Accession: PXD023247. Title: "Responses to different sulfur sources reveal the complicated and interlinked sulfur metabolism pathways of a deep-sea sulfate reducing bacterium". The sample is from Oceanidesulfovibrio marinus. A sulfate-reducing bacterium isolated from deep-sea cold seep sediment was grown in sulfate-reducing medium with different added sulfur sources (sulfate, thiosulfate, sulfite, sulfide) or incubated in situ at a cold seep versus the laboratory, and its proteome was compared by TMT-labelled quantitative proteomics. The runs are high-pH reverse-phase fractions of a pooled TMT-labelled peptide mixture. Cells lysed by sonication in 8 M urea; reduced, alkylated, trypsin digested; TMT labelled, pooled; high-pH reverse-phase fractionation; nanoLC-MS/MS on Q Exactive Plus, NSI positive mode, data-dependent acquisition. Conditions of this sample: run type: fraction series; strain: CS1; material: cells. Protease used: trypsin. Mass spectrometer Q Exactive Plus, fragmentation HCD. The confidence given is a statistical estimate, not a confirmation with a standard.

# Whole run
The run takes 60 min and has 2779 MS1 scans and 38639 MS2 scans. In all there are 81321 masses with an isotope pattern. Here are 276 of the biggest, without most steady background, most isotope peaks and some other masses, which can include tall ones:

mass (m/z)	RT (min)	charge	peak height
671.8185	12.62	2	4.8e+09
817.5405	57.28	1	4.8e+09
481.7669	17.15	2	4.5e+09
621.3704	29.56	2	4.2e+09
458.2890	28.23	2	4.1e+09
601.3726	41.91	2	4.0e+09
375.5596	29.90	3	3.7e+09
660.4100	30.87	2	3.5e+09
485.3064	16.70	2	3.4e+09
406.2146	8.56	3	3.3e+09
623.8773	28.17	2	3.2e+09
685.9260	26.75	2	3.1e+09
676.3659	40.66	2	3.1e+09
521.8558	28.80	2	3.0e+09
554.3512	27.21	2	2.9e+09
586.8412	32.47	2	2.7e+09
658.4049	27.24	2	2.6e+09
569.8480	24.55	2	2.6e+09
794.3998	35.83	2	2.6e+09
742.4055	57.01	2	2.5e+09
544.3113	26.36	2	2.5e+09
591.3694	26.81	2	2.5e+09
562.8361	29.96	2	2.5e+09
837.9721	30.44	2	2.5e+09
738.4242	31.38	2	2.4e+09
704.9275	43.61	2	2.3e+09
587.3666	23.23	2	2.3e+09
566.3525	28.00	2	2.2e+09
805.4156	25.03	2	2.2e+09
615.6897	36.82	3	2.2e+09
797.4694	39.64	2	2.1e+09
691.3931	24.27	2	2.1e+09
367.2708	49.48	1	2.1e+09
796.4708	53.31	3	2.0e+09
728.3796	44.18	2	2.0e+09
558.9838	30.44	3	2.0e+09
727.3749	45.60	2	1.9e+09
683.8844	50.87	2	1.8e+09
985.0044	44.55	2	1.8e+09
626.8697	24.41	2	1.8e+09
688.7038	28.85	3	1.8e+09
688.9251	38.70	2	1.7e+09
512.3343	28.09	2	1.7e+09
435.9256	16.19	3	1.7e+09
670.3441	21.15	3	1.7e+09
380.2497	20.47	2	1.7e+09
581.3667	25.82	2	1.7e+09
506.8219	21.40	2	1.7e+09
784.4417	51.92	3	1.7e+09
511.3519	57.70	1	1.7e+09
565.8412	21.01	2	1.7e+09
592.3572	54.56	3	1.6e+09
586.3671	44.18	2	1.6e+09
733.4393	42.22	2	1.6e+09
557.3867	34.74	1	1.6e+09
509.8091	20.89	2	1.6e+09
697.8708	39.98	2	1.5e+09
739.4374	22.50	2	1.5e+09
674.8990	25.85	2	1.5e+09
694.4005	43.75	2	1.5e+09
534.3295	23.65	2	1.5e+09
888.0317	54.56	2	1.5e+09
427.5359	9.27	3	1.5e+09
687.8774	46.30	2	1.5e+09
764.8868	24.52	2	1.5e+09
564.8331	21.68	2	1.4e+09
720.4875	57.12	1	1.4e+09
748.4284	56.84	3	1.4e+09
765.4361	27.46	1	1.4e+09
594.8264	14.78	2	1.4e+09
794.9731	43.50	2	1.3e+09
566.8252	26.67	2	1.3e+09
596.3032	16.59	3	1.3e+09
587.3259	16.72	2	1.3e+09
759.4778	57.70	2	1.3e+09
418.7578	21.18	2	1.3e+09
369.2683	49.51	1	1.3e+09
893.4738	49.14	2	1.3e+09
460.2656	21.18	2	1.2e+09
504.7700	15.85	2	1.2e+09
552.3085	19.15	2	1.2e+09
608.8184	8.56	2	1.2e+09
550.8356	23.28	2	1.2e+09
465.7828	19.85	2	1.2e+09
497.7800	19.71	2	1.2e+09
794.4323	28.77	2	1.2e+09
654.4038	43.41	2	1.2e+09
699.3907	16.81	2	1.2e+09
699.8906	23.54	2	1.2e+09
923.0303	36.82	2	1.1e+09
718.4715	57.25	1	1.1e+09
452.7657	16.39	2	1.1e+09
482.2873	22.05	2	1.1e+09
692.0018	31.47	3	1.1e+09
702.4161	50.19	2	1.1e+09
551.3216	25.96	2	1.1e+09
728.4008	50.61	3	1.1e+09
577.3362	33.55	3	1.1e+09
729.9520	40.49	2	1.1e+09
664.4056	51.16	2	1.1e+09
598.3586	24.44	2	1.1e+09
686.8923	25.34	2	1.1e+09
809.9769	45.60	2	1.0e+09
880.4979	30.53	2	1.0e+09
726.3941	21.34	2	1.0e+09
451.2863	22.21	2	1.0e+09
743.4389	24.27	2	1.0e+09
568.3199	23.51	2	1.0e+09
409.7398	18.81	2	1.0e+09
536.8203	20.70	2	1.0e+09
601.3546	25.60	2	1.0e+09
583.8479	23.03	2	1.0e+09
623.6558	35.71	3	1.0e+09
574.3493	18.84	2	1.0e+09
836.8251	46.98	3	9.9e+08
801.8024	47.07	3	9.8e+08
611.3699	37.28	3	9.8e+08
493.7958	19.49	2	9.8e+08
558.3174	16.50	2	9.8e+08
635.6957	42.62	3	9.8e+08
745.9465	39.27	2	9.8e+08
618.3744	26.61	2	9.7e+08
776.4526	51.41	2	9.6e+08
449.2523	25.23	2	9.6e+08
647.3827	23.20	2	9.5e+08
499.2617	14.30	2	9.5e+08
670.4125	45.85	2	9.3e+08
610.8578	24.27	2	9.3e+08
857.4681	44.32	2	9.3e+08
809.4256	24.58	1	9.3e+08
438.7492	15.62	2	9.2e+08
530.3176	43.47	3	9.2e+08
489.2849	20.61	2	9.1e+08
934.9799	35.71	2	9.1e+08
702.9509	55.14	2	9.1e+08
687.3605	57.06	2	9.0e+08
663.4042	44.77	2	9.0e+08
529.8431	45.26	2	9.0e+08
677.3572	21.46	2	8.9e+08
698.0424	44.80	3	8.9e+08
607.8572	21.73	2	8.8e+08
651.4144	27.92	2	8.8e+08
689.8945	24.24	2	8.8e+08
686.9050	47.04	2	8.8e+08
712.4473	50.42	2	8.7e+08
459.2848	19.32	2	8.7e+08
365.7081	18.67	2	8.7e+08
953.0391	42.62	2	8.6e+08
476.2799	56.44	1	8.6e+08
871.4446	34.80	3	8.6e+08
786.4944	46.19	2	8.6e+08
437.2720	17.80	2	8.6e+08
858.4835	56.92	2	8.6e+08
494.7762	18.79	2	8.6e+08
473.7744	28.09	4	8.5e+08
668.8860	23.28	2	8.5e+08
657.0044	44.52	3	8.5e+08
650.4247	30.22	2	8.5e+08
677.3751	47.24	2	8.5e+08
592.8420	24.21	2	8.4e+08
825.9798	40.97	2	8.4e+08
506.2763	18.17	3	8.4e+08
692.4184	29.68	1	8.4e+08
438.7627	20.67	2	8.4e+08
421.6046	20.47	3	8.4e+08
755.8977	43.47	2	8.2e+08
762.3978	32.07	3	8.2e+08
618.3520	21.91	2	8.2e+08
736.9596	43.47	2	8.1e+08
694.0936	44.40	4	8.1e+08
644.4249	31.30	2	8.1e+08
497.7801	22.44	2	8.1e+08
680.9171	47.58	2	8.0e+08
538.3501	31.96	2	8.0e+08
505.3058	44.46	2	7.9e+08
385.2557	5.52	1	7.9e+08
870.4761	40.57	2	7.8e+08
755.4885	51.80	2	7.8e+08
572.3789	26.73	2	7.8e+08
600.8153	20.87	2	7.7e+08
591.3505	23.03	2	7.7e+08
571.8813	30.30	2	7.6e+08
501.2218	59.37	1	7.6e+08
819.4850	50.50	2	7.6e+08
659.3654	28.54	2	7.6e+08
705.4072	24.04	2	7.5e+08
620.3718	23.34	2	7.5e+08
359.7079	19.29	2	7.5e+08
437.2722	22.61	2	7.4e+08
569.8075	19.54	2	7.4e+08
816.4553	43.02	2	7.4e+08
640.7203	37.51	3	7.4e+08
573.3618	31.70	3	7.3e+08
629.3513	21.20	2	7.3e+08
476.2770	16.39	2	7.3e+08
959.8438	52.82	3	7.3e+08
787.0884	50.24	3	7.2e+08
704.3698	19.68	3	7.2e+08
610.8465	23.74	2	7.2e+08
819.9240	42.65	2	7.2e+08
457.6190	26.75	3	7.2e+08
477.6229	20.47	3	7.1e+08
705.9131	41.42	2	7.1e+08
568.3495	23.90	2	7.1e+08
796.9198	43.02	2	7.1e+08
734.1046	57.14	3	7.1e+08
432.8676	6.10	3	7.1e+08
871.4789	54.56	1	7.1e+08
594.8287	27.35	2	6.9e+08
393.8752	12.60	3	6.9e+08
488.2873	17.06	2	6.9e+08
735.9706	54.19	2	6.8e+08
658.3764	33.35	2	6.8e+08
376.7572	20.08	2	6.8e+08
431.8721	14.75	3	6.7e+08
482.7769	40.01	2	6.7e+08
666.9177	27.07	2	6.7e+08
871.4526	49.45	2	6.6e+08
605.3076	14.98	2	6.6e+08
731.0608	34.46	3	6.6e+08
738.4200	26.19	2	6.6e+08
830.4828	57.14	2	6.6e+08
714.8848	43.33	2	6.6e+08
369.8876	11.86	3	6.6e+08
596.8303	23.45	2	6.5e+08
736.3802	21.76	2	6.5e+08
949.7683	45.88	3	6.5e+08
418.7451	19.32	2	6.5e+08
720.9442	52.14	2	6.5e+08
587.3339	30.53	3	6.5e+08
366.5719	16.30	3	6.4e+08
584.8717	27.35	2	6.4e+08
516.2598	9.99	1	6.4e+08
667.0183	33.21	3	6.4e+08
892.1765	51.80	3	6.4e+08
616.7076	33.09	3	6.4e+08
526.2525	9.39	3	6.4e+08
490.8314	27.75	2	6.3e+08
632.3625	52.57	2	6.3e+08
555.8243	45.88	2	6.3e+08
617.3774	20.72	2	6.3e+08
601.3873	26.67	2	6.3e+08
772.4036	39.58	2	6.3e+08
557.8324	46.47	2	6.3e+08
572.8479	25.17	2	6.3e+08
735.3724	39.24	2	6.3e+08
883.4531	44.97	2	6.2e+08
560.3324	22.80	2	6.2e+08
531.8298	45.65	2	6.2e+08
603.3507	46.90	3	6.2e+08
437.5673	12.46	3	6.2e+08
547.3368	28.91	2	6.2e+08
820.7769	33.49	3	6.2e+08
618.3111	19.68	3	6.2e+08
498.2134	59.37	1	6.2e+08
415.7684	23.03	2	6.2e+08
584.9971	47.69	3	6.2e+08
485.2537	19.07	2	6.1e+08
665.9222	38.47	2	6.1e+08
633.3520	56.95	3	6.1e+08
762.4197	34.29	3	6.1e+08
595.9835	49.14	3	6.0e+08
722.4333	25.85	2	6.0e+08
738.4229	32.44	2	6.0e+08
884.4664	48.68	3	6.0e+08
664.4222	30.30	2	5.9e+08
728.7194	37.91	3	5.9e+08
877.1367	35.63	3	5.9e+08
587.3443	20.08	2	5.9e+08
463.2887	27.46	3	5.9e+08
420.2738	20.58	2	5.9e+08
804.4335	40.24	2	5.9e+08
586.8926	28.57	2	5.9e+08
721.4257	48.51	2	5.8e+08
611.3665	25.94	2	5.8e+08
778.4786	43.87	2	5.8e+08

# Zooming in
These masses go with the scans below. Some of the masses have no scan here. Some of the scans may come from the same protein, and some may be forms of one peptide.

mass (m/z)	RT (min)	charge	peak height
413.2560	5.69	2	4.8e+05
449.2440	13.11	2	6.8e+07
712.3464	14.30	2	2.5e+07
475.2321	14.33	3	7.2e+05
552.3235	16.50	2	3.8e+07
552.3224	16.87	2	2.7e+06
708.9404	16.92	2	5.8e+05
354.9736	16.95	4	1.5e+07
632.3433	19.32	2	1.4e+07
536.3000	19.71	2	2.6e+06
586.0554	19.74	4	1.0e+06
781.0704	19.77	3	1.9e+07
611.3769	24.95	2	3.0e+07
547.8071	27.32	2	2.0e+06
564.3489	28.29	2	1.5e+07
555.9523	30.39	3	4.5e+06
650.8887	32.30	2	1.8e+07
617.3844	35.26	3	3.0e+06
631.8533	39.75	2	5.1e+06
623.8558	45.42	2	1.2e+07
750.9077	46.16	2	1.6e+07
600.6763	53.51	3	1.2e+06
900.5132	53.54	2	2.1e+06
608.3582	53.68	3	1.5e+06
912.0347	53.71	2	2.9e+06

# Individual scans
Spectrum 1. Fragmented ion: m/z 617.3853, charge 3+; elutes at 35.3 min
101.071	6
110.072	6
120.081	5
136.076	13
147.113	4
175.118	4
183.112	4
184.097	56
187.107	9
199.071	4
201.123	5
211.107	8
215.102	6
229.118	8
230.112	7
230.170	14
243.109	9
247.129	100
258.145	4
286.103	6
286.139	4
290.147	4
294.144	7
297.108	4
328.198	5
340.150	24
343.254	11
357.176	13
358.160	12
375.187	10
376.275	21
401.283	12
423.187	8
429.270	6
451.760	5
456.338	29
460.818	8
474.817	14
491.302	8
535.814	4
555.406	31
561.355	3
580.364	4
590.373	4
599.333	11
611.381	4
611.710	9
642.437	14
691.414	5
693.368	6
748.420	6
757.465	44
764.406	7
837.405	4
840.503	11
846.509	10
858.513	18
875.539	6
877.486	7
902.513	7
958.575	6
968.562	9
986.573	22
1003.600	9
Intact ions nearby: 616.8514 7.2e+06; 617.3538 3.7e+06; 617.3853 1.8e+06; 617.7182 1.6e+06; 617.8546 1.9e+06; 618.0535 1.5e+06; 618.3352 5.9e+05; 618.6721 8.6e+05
Ranked matches:
* [TMT6plex]-K[TMT6plex]LTFPNTVDK[TMT6plex]	fairly high
Fragment assignments: y(1) (376.275); y(2) (491.302); y(3) (590.373); y(4) (691.414); y(6) (902.513); y(6)^2+ (451.760); b(3)^2+ (401.283); b(4)^2+ (474.817); b(6)^2+ (580.364); p-H2O^3+ (611.381); p-NH3^3+ (611.710); F immonium (120.081); tag ion (230.170)

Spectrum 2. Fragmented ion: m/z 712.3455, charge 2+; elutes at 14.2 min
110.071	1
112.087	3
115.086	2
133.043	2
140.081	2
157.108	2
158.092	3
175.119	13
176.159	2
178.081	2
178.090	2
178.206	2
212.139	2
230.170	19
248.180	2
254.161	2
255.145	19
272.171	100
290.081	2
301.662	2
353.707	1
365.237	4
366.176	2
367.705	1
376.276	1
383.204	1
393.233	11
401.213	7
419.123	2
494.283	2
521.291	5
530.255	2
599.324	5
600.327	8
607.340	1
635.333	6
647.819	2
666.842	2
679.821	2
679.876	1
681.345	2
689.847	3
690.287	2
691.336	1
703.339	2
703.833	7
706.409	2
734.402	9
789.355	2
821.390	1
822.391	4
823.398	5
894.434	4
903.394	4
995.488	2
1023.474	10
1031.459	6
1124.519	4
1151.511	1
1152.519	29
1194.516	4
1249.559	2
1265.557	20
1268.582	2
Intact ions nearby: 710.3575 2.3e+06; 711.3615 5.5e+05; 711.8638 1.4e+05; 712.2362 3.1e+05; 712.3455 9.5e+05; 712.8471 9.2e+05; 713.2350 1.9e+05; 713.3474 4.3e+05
Ranked matches:
* [TMT6plex]-YQNVC[Carbamidomethyl]EEPR	high
Fragment assignments: y(1) (175.119); y(2) (272.171); y(3) (401.213); y(4) (530.255); y(5) (690.287); y(6) (789.355); y(7) (903.394); y(8) (1031.459); b(1) (393.233); b(2) (521.291); b(3) (635.333); b(4) (734.402); b(5) (894.434); b(6) (1023.474); b(7) (1152.519); b(8) (1249.559); y(1)-H2O (157.108); y(1)-NH3 (158.092); y(2)-H2O (254.161); y(2)-NH3 (255.145); y(3)-H2O (383.204); a(1) (365.237); a(3) (607.340); a(4) (706.409); a(7) (1124.519); p-H2O^2+ (703.339); p-NH3^2+ (703.833); internal C[Carbamidomethyl]E (290.081); internal C[Carbamidomethyl]EE (419.123); R-NH3 immonium (112.087); C(cam) immonium (133.043); tag ion (230.170)

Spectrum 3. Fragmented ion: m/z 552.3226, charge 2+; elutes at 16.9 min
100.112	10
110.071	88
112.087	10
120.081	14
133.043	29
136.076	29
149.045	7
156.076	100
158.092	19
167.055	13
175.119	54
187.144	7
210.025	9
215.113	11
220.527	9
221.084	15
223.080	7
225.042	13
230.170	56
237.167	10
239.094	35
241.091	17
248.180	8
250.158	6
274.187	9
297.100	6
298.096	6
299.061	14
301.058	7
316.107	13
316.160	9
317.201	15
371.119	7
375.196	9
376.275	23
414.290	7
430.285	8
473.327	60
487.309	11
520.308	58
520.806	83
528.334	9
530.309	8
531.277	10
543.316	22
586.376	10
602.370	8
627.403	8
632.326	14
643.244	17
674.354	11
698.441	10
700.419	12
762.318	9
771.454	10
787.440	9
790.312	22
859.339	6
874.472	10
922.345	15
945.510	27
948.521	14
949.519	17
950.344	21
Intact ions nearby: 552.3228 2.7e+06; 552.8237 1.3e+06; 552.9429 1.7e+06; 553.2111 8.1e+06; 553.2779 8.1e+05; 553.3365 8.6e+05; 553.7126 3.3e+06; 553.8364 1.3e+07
Ranked matches:
* [TMT6plex]-SLGVNATGR	high
Fragment assignments: y(1) (175.119); y(7) (674.354); y(8) (787.440); b(1) (317.201); b(2) (430.285); b(3) (487.309); b(4) (586.376); b(5) (700.419); b(6) (771.454); y(1)-NH3 (158.092); y(2)-NH3 (215.113); y(3)-NH3 (316.160); p-H2O^2+ (543.316); R-NH3 immonium (112.087); tag ion (230.170)

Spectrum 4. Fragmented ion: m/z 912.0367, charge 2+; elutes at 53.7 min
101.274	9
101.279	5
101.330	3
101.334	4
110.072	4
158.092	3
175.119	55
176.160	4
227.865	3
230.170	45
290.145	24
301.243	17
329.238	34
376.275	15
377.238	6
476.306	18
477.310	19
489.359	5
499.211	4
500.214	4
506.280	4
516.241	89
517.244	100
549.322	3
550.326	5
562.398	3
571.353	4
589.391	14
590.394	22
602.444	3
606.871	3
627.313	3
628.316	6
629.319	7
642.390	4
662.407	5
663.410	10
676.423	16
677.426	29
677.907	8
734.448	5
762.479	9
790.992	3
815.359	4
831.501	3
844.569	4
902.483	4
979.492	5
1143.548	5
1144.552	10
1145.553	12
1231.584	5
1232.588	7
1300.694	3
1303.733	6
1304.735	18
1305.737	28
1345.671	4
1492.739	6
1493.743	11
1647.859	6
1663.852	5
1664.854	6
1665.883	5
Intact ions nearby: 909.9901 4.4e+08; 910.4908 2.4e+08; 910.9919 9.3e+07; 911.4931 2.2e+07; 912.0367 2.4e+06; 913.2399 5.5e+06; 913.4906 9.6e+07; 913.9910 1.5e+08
Ranked matches:
* [TMT6plex]-FESSALDLELIK[TMT6plex]	fairly high
Fragment assignments: y(1) (376.275); y(2) (489.359); y(3) (602.444); y(5) (844.569); b(1) (377.238); b(2) (506.280); b(7) (979.492); y(9)-H2O^2+ (606.871); tag ion (230.170)

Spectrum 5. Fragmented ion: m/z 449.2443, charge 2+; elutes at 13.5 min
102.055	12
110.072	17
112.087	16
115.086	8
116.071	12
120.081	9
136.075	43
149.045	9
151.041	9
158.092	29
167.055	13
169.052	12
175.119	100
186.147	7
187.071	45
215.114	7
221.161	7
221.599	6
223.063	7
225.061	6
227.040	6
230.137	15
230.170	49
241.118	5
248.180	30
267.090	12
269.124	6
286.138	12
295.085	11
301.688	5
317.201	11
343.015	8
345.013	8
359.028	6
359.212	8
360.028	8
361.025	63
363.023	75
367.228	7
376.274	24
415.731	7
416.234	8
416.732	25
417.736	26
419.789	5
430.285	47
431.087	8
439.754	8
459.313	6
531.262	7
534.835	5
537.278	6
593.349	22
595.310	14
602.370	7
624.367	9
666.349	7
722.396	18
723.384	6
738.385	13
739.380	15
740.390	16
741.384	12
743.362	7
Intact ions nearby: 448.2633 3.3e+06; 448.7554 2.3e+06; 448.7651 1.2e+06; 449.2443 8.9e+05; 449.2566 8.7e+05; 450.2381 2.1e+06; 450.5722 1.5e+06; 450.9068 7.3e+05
Ranked matches:
* [Acetyl]-SLSPPAAGR	fairly high
Fragment assignments: y(1) (175.119); b(6) (595.310); b(7) (666.349); y(1)-NH3 (158.092); y(2)-NH3 (215.114); a(1) (102.055); R-NH3 immonium (112.087)

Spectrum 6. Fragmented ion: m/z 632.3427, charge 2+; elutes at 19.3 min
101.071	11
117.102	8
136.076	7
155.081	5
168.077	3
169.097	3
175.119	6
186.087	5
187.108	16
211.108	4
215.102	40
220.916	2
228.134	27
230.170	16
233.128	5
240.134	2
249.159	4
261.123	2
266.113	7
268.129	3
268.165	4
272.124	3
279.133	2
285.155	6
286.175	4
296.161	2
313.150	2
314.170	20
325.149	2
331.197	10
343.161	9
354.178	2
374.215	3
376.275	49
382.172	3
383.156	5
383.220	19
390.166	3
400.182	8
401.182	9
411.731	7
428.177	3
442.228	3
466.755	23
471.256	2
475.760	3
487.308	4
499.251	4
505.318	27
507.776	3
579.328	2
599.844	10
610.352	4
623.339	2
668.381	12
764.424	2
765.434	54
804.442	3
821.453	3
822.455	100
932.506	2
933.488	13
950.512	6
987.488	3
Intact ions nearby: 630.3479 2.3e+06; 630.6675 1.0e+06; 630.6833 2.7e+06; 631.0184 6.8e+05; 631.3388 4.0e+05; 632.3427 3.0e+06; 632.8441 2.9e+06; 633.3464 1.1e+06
Ranked matches:
* VDVQGPYEK[TMT6plex]	high
Fragment assignments: y(1) (376.275); y(2) (505.318); y(3) (668.381); y(4) (765.434); y(4)^2+ (383.220); y(5) (822.455); y(5)^2+ (411.731); y(6) (950.512); y(6)^2+ (475.760); b(2) (215.102); b(3) (314.170); b(4) (442.228); b(5) (499.251); y(2)-H2O (487.308); y(4)-H2O^2+ (374.215); y(5)-H2O (804.442); y(6)-H2O (932.506); y(6)-NH3 (933.488); y(6)-H2O^2+ (466.755); b(3)-H2O (296.161); a(2) (187.108); a(3) (286.175); a(5) (471.256); p-H2O^2+ (623.339); internal GP (155.081); internal QG (186.087); internal VQ (228.134); internal PY-CO (233.128); internal PY (261.123); internal VQG (285.155); internal DVQ (343.161); internal PYE (390.166); internal DVQG (400.182); Q immonium (101.071); Y immonium (136.076); tag ion (230.170)

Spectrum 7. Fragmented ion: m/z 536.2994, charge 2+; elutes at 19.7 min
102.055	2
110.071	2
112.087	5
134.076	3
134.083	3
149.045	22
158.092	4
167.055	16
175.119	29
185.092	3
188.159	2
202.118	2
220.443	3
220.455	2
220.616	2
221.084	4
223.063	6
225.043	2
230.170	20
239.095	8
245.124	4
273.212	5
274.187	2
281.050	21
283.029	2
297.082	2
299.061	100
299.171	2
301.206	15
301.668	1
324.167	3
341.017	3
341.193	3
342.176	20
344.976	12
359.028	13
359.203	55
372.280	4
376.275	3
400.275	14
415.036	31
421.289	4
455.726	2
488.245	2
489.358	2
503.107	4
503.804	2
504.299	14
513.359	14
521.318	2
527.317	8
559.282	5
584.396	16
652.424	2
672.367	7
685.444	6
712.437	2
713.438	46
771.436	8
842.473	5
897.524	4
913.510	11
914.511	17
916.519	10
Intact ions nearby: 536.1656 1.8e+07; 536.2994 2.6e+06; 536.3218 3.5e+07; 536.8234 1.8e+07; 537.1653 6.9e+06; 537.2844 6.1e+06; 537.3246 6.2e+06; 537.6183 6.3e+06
Ranked matches: no peptide assigned
Some peaks fit a peptide that may have been co-isolated: [TMT6plex]-AVLAEPSR, charge 2, m/z 536.32; its peaks: y(1) (175.119); y(3) (359.203); b(2) (400.275); y(4) (488.245); b(3) (513.359); y(5) (559.282); b(4) (584.396); y(6) (672.367); b(5) (713.438); y(7) (771.436); b(7) (897.524)

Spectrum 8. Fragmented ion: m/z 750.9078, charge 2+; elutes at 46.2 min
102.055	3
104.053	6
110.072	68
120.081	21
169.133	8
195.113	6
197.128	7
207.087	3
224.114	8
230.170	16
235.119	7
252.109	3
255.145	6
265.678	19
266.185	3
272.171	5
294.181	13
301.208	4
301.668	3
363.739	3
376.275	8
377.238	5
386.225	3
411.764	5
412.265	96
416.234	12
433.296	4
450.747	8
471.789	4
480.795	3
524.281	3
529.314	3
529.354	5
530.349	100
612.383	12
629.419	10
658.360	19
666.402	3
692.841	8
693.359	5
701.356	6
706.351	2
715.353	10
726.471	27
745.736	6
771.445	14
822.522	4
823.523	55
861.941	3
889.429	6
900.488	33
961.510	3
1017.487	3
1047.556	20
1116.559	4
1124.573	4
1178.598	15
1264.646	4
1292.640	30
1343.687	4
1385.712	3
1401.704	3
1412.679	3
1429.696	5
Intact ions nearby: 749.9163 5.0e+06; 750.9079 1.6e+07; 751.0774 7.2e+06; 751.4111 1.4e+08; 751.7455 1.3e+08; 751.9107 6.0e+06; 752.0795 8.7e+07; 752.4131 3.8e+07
Ranked matches:
* [TMT6plex]-FYFSDQVIPR	fairly high
Fragment assignments: y(2) (272.171); y(5) (612.383); y(8) (961.510); y(9) (1124.573); b(1) (377.238); b(5) (889.429); b(6) (1017.487); b(7) (1116.559); y(2)-NH3 (255.145); F immonium (120.081); tag ion (230.170)

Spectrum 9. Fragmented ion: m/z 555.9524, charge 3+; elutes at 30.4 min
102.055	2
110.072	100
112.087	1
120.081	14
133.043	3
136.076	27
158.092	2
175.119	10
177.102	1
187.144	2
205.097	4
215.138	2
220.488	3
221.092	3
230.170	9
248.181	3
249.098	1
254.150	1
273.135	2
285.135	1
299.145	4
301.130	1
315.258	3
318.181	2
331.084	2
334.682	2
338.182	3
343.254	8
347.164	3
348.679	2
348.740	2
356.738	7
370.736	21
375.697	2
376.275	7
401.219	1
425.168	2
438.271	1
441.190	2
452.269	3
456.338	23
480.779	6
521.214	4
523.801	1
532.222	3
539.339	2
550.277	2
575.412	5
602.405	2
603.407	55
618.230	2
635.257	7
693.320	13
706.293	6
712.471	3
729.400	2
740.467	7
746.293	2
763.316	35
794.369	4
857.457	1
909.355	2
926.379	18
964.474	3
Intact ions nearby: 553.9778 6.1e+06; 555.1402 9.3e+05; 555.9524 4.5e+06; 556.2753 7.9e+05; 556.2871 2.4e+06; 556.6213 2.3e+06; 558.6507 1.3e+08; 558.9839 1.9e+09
Ranked matches:
* [TMT6plex]-ILFHYGANGC[Carbamidomethyl]ER	high
Fragment assignments: y(1) (175.119); y(4) (521.214); y(5) (635.257); y(6) (706.293); y(7) (763.316); y(8) (926.379); y(9)^2+ (532.222); b(1) (343.254); b(2) (456.338); b(3) (603.407); b(4) (740.467); b(4)^2+ (370.736); b(5)^2+ (452.269); b(6)^2+ (480.779); y(1)-NH3 (158.092); y(5)-NH3 (618.230); y(7)-NH3 (746.293); y(8)-NH3 (909.355); a(1) (315.258); a(3) (575.412); a(4) (712.471); p-NH3^3+ (550.277); internal YG (221.092); internal HY-CO (273.135); internal FH (285.135); internal HY (301.130); E immonium (102.055); H immonium (110.072); R-NH3 immonium (112.087); F immonium (120.081); C(cam) immonium (133.043); Y immonium (136.076); tag ion (230.170)

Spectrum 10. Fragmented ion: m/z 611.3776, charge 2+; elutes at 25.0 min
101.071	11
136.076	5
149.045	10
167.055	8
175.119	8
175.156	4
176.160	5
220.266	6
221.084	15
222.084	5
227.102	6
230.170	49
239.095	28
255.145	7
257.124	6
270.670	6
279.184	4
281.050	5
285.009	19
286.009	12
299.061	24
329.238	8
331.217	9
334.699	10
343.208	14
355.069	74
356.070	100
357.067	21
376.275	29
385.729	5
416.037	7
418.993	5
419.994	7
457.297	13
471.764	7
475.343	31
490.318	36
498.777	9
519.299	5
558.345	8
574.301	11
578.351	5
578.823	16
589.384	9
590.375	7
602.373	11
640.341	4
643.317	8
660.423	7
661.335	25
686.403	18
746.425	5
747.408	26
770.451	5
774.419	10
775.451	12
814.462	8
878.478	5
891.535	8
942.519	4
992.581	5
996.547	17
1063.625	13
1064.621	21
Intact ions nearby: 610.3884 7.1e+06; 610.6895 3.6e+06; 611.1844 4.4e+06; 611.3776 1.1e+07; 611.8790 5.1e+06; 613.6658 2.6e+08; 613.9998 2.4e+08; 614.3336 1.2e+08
Ranked matches:
* [TMT6plex]-TTSLDVK[TMT6plex]	fairly high
Fragment assignments: y(1) (376.275); y(2) (475.343); y(3) (590.375); y(6) (891.535); b(1) (331.217); b(3) (519.299); b(5) (747.408); p-H2O^2+ (602.373); tag ion (230.170)

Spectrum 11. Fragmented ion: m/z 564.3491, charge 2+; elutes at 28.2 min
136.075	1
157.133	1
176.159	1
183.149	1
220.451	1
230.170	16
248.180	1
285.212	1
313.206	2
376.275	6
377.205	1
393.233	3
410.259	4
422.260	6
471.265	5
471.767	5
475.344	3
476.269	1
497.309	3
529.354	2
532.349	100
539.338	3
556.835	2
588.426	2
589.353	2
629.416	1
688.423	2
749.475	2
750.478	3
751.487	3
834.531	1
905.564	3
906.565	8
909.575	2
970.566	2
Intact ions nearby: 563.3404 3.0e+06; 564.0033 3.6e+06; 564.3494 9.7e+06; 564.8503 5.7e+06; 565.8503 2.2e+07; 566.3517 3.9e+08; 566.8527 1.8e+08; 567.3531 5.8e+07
Ranked matches: none found

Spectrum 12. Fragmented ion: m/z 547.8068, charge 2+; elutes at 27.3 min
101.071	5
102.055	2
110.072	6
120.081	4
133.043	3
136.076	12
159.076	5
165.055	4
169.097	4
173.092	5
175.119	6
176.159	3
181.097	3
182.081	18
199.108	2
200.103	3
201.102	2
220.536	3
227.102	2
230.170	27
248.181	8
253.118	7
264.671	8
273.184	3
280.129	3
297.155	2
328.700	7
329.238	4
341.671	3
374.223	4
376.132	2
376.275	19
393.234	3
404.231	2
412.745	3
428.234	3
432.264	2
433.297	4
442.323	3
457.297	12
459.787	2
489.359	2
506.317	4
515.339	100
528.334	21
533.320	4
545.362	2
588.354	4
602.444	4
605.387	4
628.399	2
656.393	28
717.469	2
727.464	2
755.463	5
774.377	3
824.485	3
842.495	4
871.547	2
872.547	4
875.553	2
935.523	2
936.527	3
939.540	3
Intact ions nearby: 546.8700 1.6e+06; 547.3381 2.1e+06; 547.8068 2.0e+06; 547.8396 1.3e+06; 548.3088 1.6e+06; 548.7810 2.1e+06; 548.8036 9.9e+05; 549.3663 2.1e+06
Ranked matches:
* [TMT6plex]-VGAAQVSAY	high
Fragment assignments: y(1) (182.081); y(2) (253.118); b(1) (329.238); b(3) (457.297); b(4) (528.334); b(5) (656.393); b(6) (755.463); b(7) (842.495); b(7)-H2O (824.485); a(5) (628.399); a(6) (727.464); internal GAA (200.103); Q immonium (101.071); Y immonium (136.076); tag ion (230.170)

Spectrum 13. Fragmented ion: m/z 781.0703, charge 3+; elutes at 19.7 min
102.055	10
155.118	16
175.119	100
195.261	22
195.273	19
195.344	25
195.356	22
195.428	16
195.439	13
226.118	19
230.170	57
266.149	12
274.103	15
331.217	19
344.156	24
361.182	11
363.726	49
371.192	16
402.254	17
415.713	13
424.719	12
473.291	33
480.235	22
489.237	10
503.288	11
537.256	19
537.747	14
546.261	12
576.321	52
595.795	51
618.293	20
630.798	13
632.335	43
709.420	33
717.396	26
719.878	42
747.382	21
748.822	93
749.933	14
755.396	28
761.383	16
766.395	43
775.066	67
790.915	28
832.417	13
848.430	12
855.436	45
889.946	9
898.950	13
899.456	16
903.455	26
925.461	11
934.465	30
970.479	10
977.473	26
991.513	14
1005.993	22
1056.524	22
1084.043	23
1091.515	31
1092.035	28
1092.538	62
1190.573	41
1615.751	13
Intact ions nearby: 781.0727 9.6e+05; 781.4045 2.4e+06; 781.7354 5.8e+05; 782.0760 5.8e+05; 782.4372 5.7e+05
Ranked matches:
* [TMT6plex]-TAAPRPQAEGTEAAESAIGER	high
Fragment assignments: y(1) (175.119); y(3) (361.182); y(6) (632.335); y(7) (761.383); y(8) (832.417); y(9) (903.455); y(12) (1190.573); y(16) (1615.751); y(19)^2+ (970.479); y(20)^2+ (1005.993); b(1) (331.217); b(2) (402.254); b(3) (473.291); b(5)^2+ (363.726); b(9)^2+ (576.321); b(12)^2+ (719.878); b(13)^2+ (755.396); b(14)^2+ (790.915); b(15)^2+ (855.436); b(16)^2+ (898.950); b(17)^2+ (934.465); b(20)^2+ (1084.043); y(3)-NH3 (344.156); b(5)-NH3 (709.420); b(8)-NH3^2+ (503.288); b(16)-H2O^2+ (889.946); b(17)-H2O^2+ (925.461); p-H2O^3+ (775.066); internal PQ (226.118); internal AIGE (371.192); E immonium (102.055); tag ion (230.170); b(16)^2+ isotope (899.456)

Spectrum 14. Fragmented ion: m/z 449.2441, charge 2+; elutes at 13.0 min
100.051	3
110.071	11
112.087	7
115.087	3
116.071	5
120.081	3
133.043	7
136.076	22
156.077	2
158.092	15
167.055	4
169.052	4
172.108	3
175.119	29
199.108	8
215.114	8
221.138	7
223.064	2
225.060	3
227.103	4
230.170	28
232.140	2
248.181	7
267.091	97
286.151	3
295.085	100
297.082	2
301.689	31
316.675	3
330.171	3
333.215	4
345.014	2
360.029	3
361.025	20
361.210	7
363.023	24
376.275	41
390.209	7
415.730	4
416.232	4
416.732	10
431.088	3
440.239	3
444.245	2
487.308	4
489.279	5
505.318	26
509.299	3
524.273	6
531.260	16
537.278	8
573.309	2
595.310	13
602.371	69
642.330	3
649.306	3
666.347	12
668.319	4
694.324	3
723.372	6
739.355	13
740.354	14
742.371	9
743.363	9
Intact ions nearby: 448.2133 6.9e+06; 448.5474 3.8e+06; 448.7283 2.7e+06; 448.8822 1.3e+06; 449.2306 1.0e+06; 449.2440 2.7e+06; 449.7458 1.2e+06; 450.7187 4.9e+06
The same precursor as scan 5. The peaks in common include that scan's b(6), b(7) and y(1).
Ranked matches:
* [Acetyl]-SLSPPAAGR	fairly high
Fragment assignments: y(1) (175.119); y(2) (232.140); b(3) (330.171); b(5) (524.273); b(6) (595.310); b(7) (666.347); b(8) (723.372); y(1)-NH3 (158.092); y(2)-NH3 (215.114); y(3)-NH3 (286.151); p-H2O^2+ (440.239); R-NH3 immonium (112.087)

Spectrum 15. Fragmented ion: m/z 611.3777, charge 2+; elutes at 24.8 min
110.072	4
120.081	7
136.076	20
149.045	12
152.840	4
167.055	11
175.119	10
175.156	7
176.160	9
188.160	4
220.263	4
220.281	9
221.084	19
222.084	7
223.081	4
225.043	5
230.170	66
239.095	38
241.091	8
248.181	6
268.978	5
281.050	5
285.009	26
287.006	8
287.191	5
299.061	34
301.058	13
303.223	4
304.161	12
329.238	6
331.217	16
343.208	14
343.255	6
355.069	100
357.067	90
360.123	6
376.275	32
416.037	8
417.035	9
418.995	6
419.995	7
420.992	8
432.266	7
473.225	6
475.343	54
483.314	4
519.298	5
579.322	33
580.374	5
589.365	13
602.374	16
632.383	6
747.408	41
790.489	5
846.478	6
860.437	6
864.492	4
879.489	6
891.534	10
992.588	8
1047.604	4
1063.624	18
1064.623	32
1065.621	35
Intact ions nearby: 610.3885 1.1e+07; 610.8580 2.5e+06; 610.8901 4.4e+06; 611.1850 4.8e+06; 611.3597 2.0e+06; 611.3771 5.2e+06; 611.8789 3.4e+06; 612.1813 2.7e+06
The same precursor as scan 10 and at about the same time. Shared peaks include scan 10's b(1), b(3), b(5), y(1), y(2) and y(6).
Ranked matches:
* [TMT6plex]-TTSLDVK[TMT6plex]	high
Fragment assignments: y(1) (376.275); y(2) (475.343); y(5) (790.489); y(6) (891.534); b(1) (331.217); b(2) (432.266); b(3) (519.298); b(4) (632.383); b(5) (747.408); b(6) (846.478); a(1) (303.223); p-H2O^2+ (602.374); tag ion (230.170)

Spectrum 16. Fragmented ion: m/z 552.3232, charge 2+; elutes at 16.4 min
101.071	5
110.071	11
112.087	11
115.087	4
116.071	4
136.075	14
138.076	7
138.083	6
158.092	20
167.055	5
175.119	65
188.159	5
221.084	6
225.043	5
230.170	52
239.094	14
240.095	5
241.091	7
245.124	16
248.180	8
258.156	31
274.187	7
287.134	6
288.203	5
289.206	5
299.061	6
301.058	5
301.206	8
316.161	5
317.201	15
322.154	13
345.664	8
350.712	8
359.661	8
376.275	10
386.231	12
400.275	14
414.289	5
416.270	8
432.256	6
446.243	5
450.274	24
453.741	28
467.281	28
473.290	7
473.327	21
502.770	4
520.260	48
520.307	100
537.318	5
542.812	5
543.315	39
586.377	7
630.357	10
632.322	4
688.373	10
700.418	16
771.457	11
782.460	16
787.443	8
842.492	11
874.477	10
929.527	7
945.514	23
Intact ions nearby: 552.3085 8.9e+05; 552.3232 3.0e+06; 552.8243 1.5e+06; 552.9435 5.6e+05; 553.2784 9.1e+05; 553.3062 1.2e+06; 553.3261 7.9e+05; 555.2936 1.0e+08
Same precursor as scan 3. The peaks in common include that scan's b(1), b(4), b(5), b(6), y(1) and y(8).
Ranked matches:
* [TMT6plex]-SLGVNATGR	fairly high
Fragment assignments: y(1) (175.119); y(8) (787.443); b(1) (317.201); b(4) (586.377); b(5) (700.418); b(6) (771.457); b(8) (929.527); y(1)-NH3 (158.092); y(3)-NH3 (316.161); a(1) (289.206); p-H2O^2+ (543.315); internal NAT (287.134); R-NH3 immonium (112.087); tag ion (230.170)

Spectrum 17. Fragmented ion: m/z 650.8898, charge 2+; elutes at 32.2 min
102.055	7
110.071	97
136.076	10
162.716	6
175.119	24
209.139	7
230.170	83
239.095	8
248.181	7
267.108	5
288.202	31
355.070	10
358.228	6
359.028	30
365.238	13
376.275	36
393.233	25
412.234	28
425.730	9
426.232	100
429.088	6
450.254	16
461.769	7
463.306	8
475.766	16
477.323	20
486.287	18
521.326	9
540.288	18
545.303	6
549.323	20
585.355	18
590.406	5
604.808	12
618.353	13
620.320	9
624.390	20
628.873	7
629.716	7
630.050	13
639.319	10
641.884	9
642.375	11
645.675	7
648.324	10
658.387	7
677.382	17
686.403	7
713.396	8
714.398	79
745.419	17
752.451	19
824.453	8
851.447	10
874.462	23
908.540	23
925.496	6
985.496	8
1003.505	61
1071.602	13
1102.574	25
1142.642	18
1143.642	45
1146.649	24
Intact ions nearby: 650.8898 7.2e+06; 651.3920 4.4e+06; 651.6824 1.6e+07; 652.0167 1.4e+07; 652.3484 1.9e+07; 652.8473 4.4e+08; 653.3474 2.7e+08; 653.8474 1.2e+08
Ranked matches:
* [TMT6plex]-YGVQFTK[TMT6plex]	high
Fragment assignments: y(1) (376.275); y(2) (477.323); y(3) (624.390); y(4) (752.451); y(6) (908.540); b(1) (393.233); b(2) (450.254); b(3) (549.323); b(4) (677.382); b(5) (824.453); b(6) (925.496); a(1) (365.238); a(3) (521.326); p-H2O^2+ (641.884); p-NH3^2+ (642.375); Y immonium (136.076); tag ion (230.170)
Probable co-eluting peptide: [TMT6plex]-QQVEHVEESLQELR, charge 3, m/z 651.68; its peaks: y(1) (175.119); y(2) (288.202); b(2) (486.287); y(4) (545.303); b(3) (585.355); y(5) (658.387); b(4) (714.398); y(6) (745.419); y(7) (874.462); y(8) (1003.505); y(9) (1102.574)

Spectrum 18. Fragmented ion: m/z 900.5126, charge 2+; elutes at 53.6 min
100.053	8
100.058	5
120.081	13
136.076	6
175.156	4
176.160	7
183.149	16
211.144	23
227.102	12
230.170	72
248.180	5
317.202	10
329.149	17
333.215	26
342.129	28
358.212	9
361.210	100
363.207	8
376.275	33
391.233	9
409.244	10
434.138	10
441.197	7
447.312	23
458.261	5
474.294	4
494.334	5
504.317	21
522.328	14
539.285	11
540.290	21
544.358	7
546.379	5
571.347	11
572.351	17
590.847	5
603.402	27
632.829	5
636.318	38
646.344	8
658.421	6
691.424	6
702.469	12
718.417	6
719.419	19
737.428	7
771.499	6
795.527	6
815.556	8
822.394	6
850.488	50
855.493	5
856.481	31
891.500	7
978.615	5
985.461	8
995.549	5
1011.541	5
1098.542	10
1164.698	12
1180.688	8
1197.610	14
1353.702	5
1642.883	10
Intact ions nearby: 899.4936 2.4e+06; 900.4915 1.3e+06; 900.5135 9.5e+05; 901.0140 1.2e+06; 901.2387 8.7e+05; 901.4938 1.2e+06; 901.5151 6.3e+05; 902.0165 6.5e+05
Ranked matches:
* [TMT6plex]-SFGDWYLVGVAK[TMT6plex]	high
Fragment assignments: y(1) (376.275); y(2) (447.312); y(3) (546.379); y(4) (603.402); y(5) (702.469); y(6) (815.556); y(7) (978.615); y(8) (1164.698); b(1) (317.202); b(4) (636.318); b(5) (822.394); b(6) (985.461); b(7) (1098.542); b(8) (1197.610); b(10) (1353.702); p-H2O^2+ (891.500); F immonium (120.081); Y immonium (136.076); tag ion (230.170)

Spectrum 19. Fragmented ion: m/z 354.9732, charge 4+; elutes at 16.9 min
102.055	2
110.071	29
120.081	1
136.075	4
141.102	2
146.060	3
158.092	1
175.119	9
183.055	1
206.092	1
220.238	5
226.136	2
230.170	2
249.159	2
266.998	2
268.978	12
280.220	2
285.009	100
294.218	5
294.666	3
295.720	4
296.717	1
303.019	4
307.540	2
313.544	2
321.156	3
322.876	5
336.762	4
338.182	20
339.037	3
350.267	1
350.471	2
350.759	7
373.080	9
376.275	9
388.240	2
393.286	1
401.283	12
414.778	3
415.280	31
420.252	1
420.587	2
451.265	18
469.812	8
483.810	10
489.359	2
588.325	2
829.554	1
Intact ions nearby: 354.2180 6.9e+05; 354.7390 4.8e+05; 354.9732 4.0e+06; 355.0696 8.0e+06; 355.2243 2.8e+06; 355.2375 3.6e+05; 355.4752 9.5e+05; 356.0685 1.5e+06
Ranked matches:
* [TMT6plex]-K[TMT6plex]IEHLYR	high
Fragment assignments: y(1) (175.119); y(2) (338.182); y(3) (451.265); y(3)^2+ (226.136); y(4) (588.325); y(4)^2+ (294.666); b(1)^2+ (294.218); b(2)^2+ (350.759); b(3) (829.554); b(3)^2+ (415.280); b(4)^2+ (483.810); b(4)^3+ (322.876); y(1)-NH3 (158.092); y(2)-NH3 (321.156); p-H2O^4+ (350.471); E immonium (102.055); H immonium (110.071); Y immonium (136.075); tag ion (230.170)

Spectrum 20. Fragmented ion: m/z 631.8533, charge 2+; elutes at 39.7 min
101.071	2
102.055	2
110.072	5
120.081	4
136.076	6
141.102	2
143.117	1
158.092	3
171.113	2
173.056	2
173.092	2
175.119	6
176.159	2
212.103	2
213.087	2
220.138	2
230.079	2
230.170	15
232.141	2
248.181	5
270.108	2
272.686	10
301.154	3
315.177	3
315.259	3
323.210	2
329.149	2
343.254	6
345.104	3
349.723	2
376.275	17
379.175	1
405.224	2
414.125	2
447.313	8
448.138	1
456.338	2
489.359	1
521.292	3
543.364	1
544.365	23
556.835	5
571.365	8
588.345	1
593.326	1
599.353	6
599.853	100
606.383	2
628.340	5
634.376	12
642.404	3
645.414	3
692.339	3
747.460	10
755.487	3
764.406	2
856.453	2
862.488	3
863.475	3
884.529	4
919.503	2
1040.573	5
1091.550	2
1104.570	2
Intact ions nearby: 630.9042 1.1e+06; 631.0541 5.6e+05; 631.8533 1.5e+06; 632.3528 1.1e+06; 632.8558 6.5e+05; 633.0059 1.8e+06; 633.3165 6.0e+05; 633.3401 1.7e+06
Ranked matches:
* [TMT6plex]-LLDAIEM[Oxidation]GR	fairly high
Fragment assignments: y(1) (175.119); y(2) (232.141); y(3) (379.175); y(6) (692.339); b(1) (343.254); b(2) (456.338); b(3) (571.365); b(4) (642.404); b(5) (755.487); b(6) (884.529); y(1)-NH3 (158.092); y(3)-CH4SO (315.177); y(6)-CH4SO (628.340); y(8)-CH4SO (856.453); a(1) (315.259); p-CH4SO^2+ (599.853); E immonium (102.055); tag ion (230.170)

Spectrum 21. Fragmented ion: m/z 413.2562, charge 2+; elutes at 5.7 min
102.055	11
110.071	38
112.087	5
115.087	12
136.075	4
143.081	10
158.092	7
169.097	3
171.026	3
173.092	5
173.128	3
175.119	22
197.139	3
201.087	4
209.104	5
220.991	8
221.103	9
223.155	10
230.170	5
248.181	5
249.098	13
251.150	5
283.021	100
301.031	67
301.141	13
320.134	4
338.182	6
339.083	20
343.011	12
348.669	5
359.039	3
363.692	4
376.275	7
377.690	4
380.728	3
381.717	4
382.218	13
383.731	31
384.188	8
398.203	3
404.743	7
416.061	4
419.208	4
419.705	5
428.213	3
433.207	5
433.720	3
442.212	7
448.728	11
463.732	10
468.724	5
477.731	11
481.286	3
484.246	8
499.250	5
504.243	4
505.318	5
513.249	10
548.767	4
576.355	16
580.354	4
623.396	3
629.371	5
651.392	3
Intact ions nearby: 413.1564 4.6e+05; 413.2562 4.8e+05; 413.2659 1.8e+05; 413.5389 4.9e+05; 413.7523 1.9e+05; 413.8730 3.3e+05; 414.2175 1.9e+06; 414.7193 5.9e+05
Ranked matches: unidentified

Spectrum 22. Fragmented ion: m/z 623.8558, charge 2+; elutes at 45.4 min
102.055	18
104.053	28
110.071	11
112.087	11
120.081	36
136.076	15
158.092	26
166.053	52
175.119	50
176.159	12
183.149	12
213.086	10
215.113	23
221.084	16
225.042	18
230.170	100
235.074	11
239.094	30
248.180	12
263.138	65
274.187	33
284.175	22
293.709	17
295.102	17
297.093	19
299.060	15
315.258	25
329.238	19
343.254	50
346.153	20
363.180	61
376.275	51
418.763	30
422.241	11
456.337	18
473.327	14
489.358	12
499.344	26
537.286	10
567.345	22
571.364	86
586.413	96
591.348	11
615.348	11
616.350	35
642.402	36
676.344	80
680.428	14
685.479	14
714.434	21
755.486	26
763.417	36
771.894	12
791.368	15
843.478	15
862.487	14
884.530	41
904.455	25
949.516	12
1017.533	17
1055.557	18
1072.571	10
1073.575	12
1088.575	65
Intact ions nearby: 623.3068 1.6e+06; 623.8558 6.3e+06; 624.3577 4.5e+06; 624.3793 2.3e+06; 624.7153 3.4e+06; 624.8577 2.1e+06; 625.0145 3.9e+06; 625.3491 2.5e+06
Compared with scan 20, this peptide measures about 15.99 Da lighter. Shared peaks include that scan's b(1), b(2), b(3), b(4), b(5), b(6) and y(1). Shifted by that mass: scan 20's y(3) to 363.180, y(6) to 676.344.
Ranked matches:
* [TMT6plex]-LLDAIEMGR	high
Fragment assignments: y(1) (175.119); y(3) (363.180); y(6) (676.344); y(7) (791.368); y(8) (904.455); b(1) (343.254); b(2) (456.337); b(3) (571.364); b(4) (642.402); b(5) (755.486); b(6) (884.530); y(1)-NH3 (158.092); y(2)-NH3 (215.113); y(3)-NH3 (346.153); a(1) (315.258); E immonium (102.055); M immonium (104.053); R-NH3 immonium (112.087); tag ion (230.170)
Probable co-eluting peptide: [TMT6plex]-GVISQEETLVPLK[TMT6plex], charge 3, m/z 624.38; its peaks: y(1) (376.275); y(2) (489.358); b(3) (499.344); y(3) (586.413); y(4) (685.479); b(5) (714.434); b(6) (843.478)

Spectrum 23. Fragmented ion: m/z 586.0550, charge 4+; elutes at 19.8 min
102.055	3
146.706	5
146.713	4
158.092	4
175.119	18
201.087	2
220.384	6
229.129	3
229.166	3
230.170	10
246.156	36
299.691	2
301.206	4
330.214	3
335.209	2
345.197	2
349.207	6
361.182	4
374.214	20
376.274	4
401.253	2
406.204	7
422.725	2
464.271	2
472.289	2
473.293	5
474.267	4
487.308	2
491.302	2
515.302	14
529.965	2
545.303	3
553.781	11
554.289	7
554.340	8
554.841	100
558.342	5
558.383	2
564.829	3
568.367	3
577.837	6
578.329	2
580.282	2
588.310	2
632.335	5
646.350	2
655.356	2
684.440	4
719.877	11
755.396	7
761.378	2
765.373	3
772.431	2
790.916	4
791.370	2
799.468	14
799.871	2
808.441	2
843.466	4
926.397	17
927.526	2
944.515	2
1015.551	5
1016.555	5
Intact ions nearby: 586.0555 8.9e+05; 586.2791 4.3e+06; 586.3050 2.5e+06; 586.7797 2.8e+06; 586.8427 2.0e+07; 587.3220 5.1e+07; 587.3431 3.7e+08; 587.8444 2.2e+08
Same neutral mass as scan 13, in a different charge state and at about the same time. Shared peaks include that scan's b(3), b(12)^2+, b(13)^2+, b(14)^2+, y(1), y(3), y(6) and y(7).
Ranked matches:
* [TMT6plex]-TAAPRPQAEGTEAAESAIGER	high
Fragment assignments: y(1) (175.119); y(3) (361.182); y(4) (474.267); y(5) (545.303); y(6) (632.335); y(7) (761.378); b(3) (473.293); b(11)^2+ (655.356); b(12)^2+ (719.877); b(13)^2+ (755.396); b(14)^2+ (790.916); y(1)-NH3 (158.092); y(16)-NH3^2+ (799.871); b(11)-H2O^2+ (646.350); E immonium (102.055); tag ion (230.170)

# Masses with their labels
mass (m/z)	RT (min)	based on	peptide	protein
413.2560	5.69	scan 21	unknown	-
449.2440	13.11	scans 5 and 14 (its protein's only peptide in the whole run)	[Acetyl]-SLSPPAAGR	Peptidase M48 Ste24p (A0ABX6NK60) (rests on one peptide)
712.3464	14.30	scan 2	[TMT6plex]-YQNVC[Carbamidomethyl]EEPR	(Fe-S)-binding protein (A0ABX6NBX8)
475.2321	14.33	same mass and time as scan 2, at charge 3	[TMT6plex]-YQNVC[Carbamidomethyl]EEPR	(Fe-S)-binding protein (A0ABX6NBX8)
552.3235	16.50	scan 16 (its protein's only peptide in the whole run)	[TMT6plex]-SLGVNATGR	Translocation and assembly module TamB C-terminal domain-containing protein (A0ABX6NHN5) (rests on one peptide)
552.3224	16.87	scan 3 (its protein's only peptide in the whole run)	[TMT6plex]-SLGVNATGR	Translocation and assembly module TamB C-terminal domain-containing protein (A0ABX6NHN5) (rests on one peptide)
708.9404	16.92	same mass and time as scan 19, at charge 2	[TMT6plex]-K[TMT6plex]IEHLYR	Uncharacterized protein (A0A6P1ZDK0)
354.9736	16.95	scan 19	[TMT6plex]-K[TMT6plex]IEHLYR	Uncharacterized protein (A0A6P1ZDK0)
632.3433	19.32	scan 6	VDVQGPYEK[TMT6plex]	Uncharacterized protein (A0A6P1ZDK0)
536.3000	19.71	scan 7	unknown	-
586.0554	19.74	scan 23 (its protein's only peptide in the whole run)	[TMT6plex]-TAAPRPQAEGTEAAESAIGER	Response regulator (A0A6P1ZPL4) (rests on one peptide)
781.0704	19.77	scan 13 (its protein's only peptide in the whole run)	[TMT6plex]-TAAPRPQAEGTEAAESAIGER	Response regulator (A0A6P1ZPL4) (rests on one peptide)
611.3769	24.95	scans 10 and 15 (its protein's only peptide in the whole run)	[TMT6plex]-TTSLDVK[TMT6plex]	Fumarate hydratase (A0A6M4X9S3) (rests on one peptide)
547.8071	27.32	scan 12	[TMT6plex]-VGAAQVSAY	Ribose-phosphate pyrophosphokinase N-terminal domain-containing protein (A0A6P1ZEY5)
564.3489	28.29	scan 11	unknown	-
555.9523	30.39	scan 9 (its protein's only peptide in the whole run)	[TMT6plex]-ILFHYGANGC[Carbamidomethyl]ER	ABC transporter domain-containing protein (A0A6P1ZLV0) (rests on one peptide)
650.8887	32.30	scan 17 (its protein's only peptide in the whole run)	[TMT6plex]-YGVQFTK[TMT6plex]	PilZ domain-containing protein (A0A6P1ZQ80) (rests on one peptide)
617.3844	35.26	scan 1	[TMT6plex]-K[TMT6plex]LTFPNTVDK[TMT6plex]	(Fe-S)-binding protein (A0ABX6NBX8)
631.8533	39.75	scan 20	[TMT6plex]-LLDAIEM[Oxidation]GR	(Fe-S)-binding protein (A0ABX6NBX8)
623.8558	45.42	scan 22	[TMT6plex]-LLDAIEMGR	(Fe-S)-binding protein (A0ABX6NBX8)
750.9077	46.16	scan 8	[TMT6plex]-FYFSDQVIPR	Ribose-phosphate pyrophosphokinase N-terminal domain-containing protein (A0A6P1ZEY5)
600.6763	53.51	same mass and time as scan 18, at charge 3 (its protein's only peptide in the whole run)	[TMT6plex]-SFGDWYLVGVAK[TMT6plex]	Glycosyltransferase (A0ABX6NFN1) (rests on one peptide)
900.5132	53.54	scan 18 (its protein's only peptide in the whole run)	[TMT6plex]-SFGDWYLVGVAK[TMT6plex]	Glycosyltransferase (A0ABX6NFN1) (rests on one peptide)
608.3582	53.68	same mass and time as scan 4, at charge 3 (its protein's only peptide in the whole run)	[TMT6plex]-FESSALDLELIK[TMT6plex]	histidine kinase (A0A6P1ZFT5) (rests on one peptide)
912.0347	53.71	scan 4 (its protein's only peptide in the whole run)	[TMT6plex]-FESSALDLELIK[TMT6plex]	histidine kinase (A0A6P1ZFT5) (rests on one peptide)

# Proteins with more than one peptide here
- Scans 1, 2, 20 and 22: 3 peptides of (Fe-S)-binding protein (E8L03_01010, A0ABX6NBX8). These scans cover residues 95-103, 269-278 and 291-299 of its 394 residues.
- Scans 6 and 19: 2 peptides of Uncharacterized protein (DQK91_21755, A0A6P1ZDK0). These scans cover residues 60-75 of its 189 residues.
- Scans 8 and 12: 2 peptides of Ribose-phosphate pyrophosphokinase N-terminal domain-containing protein (DQK91_15305, A0A6P1ZEY5). These scans cover residues 140-149 and 238-246 of its 306 residues.